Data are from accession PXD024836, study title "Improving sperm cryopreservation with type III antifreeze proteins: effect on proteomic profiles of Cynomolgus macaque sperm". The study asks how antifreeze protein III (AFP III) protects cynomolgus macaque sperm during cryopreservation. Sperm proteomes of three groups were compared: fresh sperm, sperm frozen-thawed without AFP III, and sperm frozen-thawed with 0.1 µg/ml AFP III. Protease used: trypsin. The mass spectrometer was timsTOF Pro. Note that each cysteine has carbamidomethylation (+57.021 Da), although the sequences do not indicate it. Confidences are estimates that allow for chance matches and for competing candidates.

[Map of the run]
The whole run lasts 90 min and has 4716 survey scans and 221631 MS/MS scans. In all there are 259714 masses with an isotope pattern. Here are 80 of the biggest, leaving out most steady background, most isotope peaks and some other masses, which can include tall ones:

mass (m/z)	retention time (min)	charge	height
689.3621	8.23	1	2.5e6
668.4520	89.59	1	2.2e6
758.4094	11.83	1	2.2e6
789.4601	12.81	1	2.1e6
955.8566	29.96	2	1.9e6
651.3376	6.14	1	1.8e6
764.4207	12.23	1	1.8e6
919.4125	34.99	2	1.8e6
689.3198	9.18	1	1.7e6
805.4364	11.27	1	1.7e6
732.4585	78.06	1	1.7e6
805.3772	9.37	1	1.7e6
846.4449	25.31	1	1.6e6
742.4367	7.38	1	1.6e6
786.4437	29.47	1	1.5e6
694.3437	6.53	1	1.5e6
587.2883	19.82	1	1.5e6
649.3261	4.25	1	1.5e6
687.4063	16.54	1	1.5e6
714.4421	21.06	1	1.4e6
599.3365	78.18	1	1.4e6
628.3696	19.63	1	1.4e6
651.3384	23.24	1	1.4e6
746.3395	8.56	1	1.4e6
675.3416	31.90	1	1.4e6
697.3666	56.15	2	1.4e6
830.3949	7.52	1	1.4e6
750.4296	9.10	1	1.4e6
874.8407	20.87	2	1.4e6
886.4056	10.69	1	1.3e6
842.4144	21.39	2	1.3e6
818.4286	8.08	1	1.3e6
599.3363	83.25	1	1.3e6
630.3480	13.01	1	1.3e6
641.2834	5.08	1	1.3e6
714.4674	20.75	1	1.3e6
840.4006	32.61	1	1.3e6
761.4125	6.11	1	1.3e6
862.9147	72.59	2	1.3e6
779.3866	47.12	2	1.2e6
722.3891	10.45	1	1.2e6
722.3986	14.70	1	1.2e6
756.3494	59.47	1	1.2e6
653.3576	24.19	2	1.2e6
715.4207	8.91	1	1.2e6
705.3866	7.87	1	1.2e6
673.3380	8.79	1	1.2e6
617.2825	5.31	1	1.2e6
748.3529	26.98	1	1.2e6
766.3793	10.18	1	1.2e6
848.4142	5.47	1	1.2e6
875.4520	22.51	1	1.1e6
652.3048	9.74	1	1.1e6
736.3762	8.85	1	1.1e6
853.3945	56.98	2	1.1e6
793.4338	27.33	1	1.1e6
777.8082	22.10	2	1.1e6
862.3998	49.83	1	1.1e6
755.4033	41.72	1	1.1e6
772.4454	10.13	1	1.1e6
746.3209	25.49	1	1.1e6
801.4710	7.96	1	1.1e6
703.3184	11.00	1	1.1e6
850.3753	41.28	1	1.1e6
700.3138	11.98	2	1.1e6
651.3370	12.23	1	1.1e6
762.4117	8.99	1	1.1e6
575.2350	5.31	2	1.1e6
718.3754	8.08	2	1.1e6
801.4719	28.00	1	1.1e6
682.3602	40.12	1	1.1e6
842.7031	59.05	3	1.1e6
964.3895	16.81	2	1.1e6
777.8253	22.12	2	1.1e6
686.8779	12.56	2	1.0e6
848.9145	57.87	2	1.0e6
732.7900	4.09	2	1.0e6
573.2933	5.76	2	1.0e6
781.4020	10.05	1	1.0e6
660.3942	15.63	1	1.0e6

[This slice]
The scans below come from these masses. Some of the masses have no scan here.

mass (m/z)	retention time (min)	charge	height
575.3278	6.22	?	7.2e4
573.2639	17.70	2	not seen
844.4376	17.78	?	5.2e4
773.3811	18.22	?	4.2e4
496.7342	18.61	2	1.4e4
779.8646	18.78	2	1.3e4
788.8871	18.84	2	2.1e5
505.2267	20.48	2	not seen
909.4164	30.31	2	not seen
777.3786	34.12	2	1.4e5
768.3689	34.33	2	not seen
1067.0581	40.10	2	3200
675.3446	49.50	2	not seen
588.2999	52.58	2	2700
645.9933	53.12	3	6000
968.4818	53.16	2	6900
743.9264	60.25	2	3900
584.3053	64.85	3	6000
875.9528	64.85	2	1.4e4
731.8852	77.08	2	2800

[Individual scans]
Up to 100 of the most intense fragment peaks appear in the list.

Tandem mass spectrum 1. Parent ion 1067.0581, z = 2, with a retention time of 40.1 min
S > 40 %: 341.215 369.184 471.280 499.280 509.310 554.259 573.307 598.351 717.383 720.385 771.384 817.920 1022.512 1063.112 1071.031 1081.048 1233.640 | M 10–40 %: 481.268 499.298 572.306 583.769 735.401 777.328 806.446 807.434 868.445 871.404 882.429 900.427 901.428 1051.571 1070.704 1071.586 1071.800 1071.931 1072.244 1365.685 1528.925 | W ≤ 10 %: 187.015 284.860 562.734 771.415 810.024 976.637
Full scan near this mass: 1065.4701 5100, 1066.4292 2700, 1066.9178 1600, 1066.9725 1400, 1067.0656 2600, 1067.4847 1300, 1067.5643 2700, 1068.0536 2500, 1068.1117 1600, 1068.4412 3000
Top hit: GSLAAVVHAQSLVEAQPNVDK (prob. 90%)
Annotated peaks: 572.306 y5; 771.384 y7; 900.427 y8; 817.920 y15^2+; 499.280 b6; 598.351 b7; 735.401 b8; 806.446 b9; 717.383 b15^2+; 882.429 y8-H2O; 481.268 b6-H2O; 341.215 AAVV internal

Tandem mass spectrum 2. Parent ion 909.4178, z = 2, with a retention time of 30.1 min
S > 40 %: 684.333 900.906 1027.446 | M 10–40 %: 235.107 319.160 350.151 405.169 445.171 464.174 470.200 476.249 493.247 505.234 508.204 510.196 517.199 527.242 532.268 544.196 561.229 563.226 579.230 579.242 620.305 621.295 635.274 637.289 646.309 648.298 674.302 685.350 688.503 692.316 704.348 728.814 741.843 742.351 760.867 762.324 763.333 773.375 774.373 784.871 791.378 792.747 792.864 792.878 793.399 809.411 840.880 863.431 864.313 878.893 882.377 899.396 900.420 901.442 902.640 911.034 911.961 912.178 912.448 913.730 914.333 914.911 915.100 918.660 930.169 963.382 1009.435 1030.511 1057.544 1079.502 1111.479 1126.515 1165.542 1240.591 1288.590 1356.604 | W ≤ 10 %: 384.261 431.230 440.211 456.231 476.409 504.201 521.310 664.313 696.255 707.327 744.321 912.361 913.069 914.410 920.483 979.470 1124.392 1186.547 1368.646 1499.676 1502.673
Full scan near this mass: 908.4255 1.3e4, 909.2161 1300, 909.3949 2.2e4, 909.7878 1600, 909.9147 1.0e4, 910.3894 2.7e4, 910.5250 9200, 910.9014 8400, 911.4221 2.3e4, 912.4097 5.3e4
Top hit: SFTDGALVQHQEWDGK (prob. 99%)
Annotated peaks: 319.160 y3; 505.234 y4; 762.324 y6; 899.396 y7; 1027.446 y8; 1126.515 y9; 620.305 y10^2+; 684.333 y12^2+; 741.843 y13^2+; 235.107 b2; 508.204 b5; 579.242 b6; 692.316 b7; 791.378 b8; 1499.676 b13; 744.321 y6-H2O; 882.377 y7-NH3; 1009.435 y8-H2O; 561.229 b6-H2O; 674.302 b7-H2O; 773.375 b8-H2O; 901.442 b9-H2O; 648.298 b12-H2O^2+; 900.420 prec-H2O^2+; 900.906 prec-NH3^2+; 493.247 VQHQ internal; 742.351 y13^2+ isotope

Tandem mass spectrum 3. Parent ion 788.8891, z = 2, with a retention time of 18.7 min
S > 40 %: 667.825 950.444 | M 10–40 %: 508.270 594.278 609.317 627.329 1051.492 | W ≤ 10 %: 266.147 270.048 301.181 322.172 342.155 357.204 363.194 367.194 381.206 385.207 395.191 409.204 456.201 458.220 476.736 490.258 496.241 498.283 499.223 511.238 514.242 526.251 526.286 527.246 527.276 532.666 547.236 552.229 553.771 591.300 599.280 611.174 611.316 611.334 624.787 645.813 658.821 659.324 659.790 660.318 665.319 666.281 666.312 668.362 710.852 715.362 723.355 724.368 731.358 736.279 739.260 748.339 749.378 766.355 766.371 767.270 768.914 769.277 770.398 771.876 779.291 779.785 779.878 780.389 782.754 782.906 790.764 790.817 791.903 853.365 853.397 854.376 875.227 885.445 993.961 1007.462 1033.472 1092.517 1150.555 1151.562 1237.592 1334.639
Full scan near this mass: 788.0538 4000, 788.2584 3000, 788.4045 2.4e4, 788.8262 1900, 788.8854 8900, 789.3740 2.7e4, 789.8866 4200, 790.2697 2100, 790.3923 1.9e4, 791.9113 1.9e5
Top hit: ELPSVTPSTAGSSSTR (prob. 99%)
Annotated peaks: 363.194 y3; 594.278 y6; 665.319 y7; 766.371 y8; 853.397 y9; 950.444 y10; 1051.492 y11; 526.251 y11^2+; 1150.555 y12; 1237.592 y13; 1334.639 y14; 667.825 y14^2+; 724.368 y15^2+; 526.286 b5; 627.329 b6; 1033.472 y11-H2O; 658.821 y14-H2O^2+; 715.362 y15-H2O^2+; 322.172 b3-H2O; 409.204 b4-H2O; 508.270 b5-H2O; 609.317 b6-H2O; 779.878 prec-H2O^2+; 385.207 PSVT internal; 659.324 y14-H2O^2+ isotope; 1151.562 y12 isotope

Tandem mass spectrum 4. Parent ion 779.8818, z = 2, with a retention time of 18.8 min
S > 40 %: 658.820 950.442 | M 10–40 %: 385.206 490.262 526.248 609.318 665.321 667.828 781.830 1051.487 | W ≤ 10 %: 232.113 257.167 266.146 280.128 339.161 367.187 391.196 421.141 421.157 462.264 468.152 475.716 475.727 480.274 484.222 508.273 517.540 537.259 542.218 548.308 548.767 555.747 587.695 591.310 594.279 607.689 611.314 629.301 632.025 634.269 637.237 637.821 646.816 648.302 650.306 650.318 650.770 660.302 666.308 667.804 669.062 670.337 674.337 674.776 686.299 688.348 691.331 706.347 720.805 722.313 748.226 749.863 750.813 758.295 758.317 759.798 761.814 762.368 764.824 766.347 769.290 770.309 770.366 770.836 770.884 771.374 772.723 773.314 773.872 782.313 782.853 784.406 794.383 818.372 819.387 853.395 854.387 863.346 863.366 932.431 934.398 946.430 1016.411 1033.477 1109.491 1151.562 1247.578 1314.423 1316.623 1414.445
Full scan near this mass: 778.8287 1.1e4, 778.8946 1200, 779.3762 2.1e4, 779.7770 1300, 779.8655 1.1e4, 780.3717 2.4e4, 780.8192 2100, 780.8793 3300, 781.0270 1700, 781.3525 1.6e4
Top hit: [Glu->pyro-Glu]-ELPSVTPSTAGSSSTR (prob. 35%)
Annotated peaks: 537.259 y5; 594.279 y6; 665.321 y7; 853.395 y9; 950.442 y10; 475.727 y10^2+; 1051.487 y11; 526.248 y11^2+; 667.828 y14^2+; 508.273 b5; 609.318 b6; 932.431 y10-H2O; 1033.477 y11-H2O; 1316.623 y14-H2O; 658.820 y14-H2O^2+; 391.196 b4-H2O; 490.262 b5-H2O; 591.310 b6-H2O; 480.274 a5; 770.884 prec-H2O^2+; 771.374 prec-NH3^2+; 385.206 PSVT internal

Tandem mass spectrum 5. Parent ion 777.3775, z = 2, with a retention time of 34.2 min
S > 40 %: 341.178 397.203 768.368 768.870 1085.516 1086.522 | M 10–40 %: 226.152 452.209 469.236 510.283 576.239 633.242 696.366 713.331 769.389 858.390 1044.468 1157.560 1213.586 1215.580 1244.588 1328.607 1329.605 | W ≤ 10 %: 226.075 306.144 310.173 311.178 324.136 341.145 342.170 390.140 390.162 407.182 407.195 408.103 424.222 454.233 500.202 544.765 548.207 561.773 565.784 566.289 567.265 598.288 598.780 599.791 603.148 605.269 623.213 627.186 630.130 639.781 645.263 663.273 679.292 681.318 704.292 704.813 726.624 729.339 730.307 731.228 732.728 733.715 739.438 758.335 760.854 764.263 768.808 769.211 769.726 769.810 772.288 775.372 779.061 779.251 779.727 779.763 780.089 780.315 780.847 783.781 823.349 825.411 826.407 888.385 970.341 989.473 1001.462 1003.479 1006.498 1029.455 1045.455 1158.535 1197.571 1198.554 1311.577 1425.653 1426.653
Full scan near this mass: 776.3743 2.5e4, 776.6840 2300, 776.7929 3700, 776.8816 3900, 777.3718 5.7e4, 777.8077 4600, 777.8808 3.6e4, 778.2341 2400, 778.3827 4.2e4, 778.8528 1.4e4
Top hit: KPDQPYEWLSYK (prob. 99%)
Annotated peaks: 310.173 y2; 397.203 y3; 510.283 y4; 696.366 y5; 825.411 y6; 1085.516 y8; 1213.586 y9; 1328.607 y10; 1425.653 y11; 713.331 y11^2+; 226.152 b2; 341.178 b3; 469.236 b4; 566.289 b5; 729.339 b6; 858.390 b7; 1044.468 b8; 1157.560 b9; 1244.588 b10; 598.288 y9-H2O^2+; 598.780 y9-NH3^2+; 1311.577 y10-NH3; 704.813 y11-NH3^2+; 452.209 b4-NH3; 768.368 prec-H2O^2+; 768.870 prec-NH3^2+; 341.145 PDQ internal; 390.162 PYE internal; 576.239 PYEW internal; 1086.522 y8 isotope; 1329.605 y10 isotope; 1426.653 y11 isotope

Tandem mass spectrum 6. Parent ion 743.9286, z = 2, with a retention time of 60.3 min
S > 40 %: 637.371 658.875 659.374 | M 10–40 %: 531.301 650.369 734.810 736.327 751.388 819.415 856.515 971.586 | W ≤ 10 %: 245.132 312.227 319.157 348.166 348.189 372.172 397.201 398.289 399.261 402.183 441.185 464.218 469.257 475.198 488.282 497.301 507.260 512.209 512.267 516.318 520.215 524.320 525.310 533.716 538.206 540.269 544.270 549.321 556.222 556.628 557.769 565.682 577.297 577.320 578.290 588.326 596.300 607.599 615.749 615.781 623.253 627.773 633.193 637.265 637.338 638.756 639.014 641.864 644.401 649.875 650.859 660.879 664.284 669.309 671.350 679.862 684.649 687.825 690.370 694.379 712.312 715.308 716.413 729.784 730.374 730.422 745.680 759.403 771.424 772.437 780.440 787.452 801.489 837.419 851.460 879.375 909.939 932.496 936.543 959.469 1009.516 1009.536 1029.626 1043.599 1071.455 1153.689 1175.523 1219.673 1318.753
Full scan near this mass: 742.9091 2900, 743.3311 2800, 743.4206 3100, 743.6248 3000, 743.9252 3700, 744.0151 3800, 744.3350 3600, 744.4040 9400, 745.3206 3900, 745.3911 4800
Top hit: GIPFTGK[Carbamyl]VLLVDGK (prob. 15%); or GIPFTGKVLLVDGK[Carbamyl] (prob. 10%)
Localization is not certain.
Annotated peaks under the best match: 319.157 y3; 644.401 y6; 971.586 y9; 658.875 y12^2+; 649.875 y12-H2O^2+; 650.369 y12-NH3^2+

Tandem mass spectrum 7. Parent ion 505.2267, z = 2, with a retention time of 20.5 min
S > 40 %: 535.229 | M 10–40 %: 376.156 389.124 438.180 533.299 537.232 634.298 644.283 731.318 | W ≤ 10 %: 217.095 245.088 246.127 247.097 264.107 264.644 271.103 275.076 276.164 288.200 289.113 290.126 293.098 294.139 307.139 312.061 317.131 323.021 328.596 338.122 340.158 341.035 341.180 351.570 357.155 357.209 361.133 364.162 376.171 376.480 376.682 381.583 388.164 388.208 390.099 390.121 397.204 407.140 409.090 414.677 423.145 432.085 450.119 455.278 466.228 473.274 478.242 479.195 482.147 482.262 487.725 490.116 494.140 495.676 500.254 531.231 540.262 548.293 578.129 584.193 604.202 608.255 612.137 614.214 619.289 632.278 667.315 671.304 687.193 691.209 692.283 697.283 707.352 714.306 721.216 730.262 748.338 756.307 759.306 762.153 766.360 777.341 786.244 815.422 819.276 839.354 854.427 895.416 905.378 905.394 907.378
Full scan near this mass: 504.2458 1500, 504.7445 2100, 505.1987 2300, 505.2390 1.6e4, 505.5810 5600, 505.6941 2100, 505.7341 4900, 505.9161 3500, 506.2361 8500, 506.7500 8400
Top hit: NFNVPMCK (prob. 99%)
Annotated peaks: 307.139 y2; 438.180 y3; 535.229 y4; 634.298 y5; 748.338 y6; 376.156 b3; 731.318 y6-NH3; 245.088 b2-NH3; 389.124 PMC internal

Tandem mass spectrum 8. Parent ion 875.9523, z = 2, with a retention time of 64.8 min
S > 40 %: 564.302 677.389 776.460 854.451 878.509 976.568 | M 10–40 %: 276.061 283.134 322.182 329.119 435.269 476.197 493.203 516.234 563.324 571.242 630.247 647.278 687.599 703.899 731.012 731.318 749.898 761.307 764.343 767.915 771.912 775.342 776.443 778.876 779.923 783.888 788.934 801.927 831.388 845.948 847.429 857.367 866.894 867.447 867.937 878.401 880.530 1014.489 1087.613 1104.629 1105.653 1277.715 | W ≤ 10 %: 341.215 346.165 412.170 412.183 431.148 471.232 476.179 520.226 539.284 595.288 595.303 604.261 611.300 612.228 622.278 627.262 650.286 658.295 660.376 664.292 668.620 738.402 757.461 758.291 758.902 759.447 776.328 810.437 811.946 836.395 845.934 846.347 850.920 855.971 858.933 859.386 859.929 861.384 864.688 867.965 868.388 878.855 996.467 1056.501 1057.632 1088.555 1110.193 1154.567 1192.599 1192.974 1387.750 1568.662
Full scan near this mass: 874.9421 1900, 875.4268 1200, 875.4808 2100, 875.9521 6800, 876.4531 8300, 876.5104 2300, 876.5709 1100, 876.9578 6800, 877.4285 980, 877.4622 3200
Top hit: MSQEK[Carbamyl]QVTVLELFR (prob. 90%)
Annotated peaks: 322.182 y2; 435.269 y3; 564.302 y4; 677.389 y5; 776.460 y6; 976.568 y8; 1104.629 y9; 810.437 y13^2+; 476.179 b4; 647.278 b5; 775.342 b6; 660.376 y5-NH3; 759.447 y6-NH3; 1087.613 y9-NH3; 1387.750 y11-NH3; 801.927 y13-NH3^2+; 329.119 b3-H2O; 630.247 b5-NH3; 857.367 b7-NH3; 1056.501 b9-H2O; 867.447 prec-NH3^2+; 516.234 SQEK[Carbamyl] internal

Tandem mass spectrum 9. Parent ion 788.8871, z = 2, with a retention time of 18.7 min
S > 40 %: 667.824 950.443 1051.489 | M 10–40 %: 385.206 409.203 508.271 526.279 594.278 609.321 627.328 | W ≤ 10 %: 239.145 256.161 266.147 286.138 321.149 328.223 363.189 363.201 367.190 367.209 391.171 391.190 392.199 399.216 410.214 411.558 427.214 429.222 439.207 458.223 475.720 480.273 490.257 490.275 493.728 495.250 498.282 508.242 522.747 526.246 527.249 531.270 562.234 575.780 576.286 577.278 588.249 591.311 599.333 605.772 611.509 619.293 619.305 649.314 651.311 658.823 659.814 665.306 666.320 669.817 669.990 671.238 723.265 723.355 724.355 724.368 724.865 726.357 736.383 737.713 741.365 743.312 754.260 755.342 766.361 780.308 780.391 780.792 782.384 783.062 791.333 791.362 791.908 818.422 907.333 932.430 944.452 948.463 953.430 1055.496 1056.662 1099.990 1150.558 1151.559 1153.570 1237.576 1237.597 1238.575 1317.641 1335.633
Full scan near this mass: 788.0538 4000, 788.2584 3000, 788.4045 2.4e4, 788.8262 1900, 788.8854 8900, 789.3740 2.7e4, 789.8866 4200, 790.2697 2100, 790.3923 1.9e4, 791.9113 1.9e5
The same precursor as scan 3 and at about the same time. Shared peaks include that scan's y8, y10, y11, y11^2+, y12, y13, y14^2+ and y15^2+.
Top hit: ELPSVTPSTAGSSSTR (prob. 99%)
Annotated peaks: 594.278 y6; 766.361 y8; 950.443 y10; 1051.489 y11; 526.246 y11^2+; 1150.558 y12; 575.780 y12^2+; 1237.597 y13; 619.293 y13^2+; 667.824 y14^2+; 724.368 y15^2+; 427.214 b4; 526.279 b5; 627.328 b6; 932.430 y10-H2O; 658.823 y14-H2O^2+; 409.203 b4-H2O; 508.271 b5-H2O; 609.321 b6-H2O; 599.333 a6; 286.138 TPS internal; 385.206 PSVT internal; 576.286 y12^2+ isotope; 724.865 y15^2+ isotope; 1151.559 y12 isotope

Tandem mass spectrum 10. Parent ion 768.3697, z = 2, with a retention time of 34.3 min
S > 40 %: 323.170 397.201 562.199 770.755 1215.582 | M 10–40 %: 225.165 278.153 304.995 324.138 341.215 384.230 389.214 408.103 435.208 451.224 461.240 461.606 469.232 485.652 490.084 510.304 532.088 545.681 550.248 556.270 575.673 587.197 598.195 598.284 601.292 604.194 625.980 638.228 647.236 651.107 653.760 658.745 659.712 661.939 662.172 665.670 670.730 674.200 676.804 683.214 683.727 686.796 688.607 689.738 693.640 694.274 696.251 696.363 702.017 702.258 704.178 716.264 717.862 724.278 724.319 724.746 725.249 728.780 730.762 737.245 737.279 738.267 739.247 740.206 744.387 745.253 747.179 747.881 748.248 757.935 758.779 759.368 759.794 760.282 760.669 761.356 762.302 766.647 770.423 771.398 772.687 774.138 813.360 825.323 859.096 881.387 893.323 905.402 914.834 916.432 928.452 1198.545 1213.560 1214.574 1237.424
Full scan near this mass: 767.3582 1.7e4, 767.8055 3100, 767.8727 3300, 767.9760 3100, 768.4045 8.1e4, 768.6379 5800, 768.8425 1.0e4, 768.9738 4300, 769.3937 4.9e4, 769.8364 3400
Top hit: no reliable match

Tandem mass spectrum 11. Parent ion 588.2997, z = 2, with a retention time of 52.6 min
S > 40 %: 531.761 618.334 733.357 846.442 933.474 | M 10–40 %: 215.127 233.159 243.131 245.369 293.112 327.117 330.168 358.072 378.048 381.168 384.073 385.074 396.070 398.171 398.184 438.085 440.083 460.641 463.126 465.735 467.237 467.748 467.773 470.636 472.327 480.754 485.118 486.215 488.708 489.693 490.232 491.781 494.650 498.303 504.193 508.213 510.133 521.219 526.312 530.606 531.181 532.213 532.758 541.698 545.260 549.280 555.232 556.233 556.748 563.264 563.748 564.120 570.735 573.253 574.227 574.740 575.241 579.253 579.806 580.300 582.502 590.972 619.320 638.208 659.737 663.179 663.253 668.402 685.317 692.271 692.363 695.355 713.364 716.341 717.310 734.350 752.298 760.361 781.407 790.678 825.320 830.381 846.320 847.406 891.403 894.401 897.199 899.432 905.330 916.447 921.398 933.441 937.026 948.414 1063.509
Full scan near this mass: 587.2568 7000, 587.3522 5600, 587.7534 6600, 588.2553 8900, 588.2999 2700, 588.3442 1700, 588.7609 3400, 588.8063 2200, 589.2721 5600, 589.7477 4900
Top hit: LESLDKWER (prob. 99%)
Annotated peaks: 490.232 y3; 618.334 y4; 733.357 y5; 846.442 y6; 933.474 y7; 467.237 y7^2+; 531.761 y8^2+; 243.131 b2; 330.168 b3; 716.341 y5-NH3; 916.447 y7-NH3

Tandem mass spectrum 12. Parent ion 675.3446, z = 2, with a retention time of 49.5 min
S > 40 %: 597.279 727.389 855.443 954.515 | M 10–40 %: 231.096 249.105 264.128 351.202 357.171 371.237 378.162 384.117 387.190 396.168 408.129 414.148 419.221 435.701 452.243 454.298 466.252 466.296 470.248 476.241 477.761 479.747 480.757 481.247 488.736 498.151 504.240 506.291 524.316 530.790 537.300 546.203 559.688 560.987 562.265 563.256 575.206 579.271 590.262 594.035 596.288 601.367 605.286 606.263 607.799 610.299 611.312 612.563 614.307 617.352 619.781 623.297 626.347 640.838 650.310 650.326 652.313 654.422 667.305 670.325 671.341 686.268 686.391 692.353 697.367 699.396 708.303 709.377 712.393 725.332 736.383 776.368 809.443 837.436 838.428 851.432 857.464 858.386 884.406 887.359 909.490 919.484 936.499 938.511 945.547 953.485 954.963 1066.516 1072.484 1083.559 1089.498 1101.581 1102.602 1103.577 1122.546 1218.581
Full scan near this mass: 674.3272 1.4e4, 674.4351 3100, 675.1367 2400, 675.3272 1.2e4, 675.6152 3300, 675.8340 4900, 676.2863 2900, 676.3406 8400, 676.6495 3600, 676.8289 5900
Top hit: EKENLIQVFET (prob. 99%)
Annotated peaks: 249.105 y2; 396.168 y3; 623.297 y5; 736.383 y6; 614.307 b5; 727.389 b6; 855.443 b7; 954.515 b8; 477.761 b8^2+; 1101.581 b9; 231.096 y2-H2O; 378.162 y3-H2O; 605.286 y5-H2O; 597.279 b5-NH3; 709.377 b6-H2O; 837.436 b7-H2O; 838.428 b7-NH3; 419.221 b7-H2O^2+; 936.499 b8-H2O; 699.396 a6; 357.171 ENL internal; 454.298 LIQV internal; 504.240 QVFE internal

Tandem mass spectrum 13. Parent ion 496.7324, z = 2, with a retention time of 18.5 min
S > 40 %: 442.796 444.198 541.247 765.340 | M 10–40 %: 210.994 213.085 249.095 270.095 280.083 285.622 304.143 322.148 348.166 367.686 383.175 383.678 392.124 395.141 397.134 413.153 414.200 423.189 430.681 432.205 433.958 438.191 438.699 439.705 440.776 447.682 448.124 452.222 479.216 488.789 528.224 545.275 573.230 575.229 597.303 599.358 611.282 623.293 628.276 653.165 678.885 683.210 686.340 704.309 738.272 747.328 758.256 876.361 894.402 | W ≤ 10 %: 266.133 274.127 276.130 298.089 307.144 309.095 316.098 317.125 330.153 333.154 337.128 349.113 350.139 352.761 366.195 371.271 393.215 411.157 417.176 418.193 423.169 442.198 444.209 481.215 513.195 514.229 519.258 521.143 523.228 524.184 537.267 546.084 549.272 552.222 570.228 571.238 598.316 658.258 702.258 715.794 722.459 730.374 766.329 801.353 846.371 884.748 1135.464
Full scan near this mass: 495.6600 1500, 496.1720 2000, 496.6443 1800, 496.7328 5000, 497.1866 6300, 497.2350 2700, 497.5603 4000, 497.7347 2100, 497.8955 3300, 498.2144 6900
Top hit: VQHSPHCK (prob. 99%)
Annotated peaks: 307.144 y2; 444.198 y3; 541.247 y4; 628.276 y5; 765.340 y6; 383.175 y6^2+; 452.222 b4; 549.272 b5; 686.340 b6; 846.371 b7; 747.328 y6-H2O; 876.361 y7-NH3; 438.191 y7-H2O^2+; 438.699 y7-NH3^2+; 348.166 b3-NH3; 266.133 b5-H2O^2+; 322.148 HSP internal

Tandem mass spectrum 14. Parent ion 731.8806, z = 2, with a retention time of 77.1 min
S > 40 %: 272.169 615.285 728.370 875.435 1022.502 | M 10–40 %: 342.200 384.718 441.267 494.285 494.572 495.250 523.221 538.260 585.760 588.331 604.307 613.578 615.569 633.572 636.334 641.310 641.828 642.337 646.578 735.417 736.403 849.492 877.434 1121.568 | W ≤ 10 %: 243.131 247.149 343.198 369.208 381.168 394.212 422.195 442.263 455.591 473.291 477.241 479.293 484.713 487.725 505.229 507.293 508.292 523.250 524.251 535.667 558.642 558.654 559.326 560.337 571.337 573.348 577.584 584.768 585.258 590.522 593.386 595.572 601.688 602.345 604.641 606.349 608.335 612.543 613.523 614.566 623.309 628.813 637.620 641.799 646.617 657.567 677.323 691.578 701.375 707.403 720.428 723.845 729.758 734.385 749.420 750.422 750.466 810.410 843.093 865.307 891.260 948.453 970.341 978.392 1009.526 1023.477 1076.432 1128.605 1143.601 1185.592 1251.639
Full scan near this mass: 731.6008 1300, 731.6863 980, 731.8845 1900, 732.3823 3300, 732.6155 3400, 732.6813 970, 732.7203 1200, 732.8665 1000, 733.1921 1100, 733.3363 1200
Top hit: VLEVFFIPMDPR (prob. 99%)
Annotated peaks: 272.169 y2; 615.285 y5; 728.370 y6; 875.435 y7; 1022.502 y8; 1121.568 y9; 342.200 b3; 441.267 b4; 588.331 b5; 560.337 a5; 394.212 VFF internal; 507.293 VFFI internal; 523.250 EVFF internal

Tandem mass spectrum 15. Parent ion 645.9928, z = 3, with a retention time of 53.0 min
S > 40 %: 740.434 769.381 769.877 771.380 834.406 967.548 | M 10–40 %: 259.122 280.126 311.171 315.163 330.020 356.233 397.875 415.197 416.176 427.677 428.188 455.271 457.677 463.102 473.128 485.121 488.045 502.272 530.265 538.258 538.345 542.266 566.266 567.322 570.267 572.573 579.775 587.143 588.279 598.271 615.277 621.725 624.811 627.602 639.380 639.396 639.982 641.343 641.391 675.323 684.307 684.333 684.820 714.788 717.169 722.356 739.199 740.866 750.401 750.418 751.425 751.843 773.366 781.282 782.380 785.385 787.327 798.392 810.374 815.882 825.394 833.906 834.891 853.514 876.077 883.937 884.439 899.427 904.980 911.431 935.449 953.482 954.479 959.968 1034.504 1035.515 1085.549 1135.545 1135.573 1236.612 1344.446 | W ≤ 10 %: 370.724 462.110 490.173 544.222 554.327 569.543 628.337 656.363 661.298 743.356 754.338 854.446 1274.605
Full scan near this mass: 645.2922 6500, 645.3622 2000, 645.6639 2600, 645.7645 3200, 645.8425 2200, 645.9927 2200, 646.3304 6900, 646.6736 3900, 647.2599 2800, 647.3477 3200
Top hit: GIVEGLMTTVHSYTATQK (prob. 90%)
Annotated peaks: 798.392 y7; 935.449 y8; 1034.504 y9; 1135.573 y10; 1236.612 y11; 684.333 y12^2+; 740.866 y13^2+; 769.381 y14^2+; 833.906 y15^2+; 675.323 y12-H2O^2+; 825.394 y15-NH3^2+; 884.439 b9-H2O; 639.982 prec-H2O^3+; 769.877 y14^2+ isotope; 834.406 y15^2+ isotope; 1035.515 y9 isotope

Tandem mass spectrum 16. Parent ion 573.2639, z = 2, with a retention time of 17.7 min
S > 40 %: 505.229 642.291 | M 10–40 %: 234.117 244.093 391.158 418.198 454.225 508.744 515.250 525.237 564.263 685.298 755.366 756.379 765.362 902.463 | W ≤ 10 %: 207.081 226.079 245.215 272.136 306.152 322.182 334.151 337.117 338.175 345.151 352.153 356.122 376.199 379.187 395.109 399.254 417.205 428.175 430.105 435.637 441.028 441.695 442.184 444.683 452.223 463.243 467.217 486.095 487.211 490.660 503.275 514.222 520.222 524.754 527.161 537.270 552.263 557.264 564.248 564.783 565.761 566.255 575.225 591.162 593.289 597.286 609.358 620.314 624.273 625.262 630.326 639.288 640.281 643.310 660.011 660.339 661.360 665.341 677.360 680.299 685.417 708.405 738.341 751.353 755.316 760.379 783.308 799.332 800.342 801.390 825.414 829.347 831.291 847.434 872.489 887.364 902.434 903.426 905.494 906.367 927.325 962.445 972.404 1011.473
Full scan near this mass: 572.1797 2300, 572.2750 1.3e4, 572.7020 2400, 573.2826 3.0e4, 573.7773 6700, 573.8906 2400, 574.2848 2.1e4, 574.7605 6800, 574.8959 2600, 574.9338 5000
Top hit: ENFIHSENR (prob. 99%)
Annotated peaks: 418.198 y3; 505.229 y4; 642.291 y5; 755.366 y6; 902.434 y7; 508.744 y8^2+; 244.093 b2; 391.158 b3; 272.136 y2-NH3; 625.262 y5-NH3; 738.341 y6-NH3; 226.079 b2-H2O; 487.211 b4-NH3; 624.273 b5-NH3; 564.263 prec-H2O^2+; 338.175 IHS internal; 467.217 IHSE internal

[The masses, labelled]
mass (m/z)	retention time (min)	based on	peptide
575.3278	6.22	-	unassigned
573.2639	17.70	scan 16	ENFIHSENR
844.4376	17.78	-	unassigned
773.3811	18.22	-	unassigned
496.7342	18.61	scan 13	VQHSPHCK
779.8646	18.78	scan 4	[Glu->pyro-Glu]-ELPSVTPSTAGSSSTR (only a guess)
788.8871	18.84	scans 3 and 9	ELPSVTPSTAGSSSTR
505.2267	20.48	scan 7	NFNVPMCK
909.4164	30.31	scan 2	SFTDGALVQHQEWDGK
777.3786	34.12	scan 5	KPDQPYEWLSYK
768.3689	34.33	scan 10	unassigned
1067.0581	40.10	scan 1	GSLAAVVHAQSLVEAQPNVDK
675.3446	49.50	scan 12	EKENLIQVFET
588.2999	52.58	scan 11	LESLDKWER
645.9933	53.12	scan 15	GIVEGLMTTVHSYTATQK
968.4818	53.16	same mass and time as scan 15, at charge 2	GIVEGLMTTVHSYTATQK
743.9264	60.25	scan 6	GIPFTGK[Carbamyl]VLLVDGK (only a guess)
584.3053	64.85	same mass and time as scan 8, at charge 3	MSQEK[Carbamyl]QVTVLELFR
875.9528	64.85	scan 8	MSQEK[Carbamyl]QVTVLELFR
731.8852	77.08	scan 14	VLEVFFIPMDPR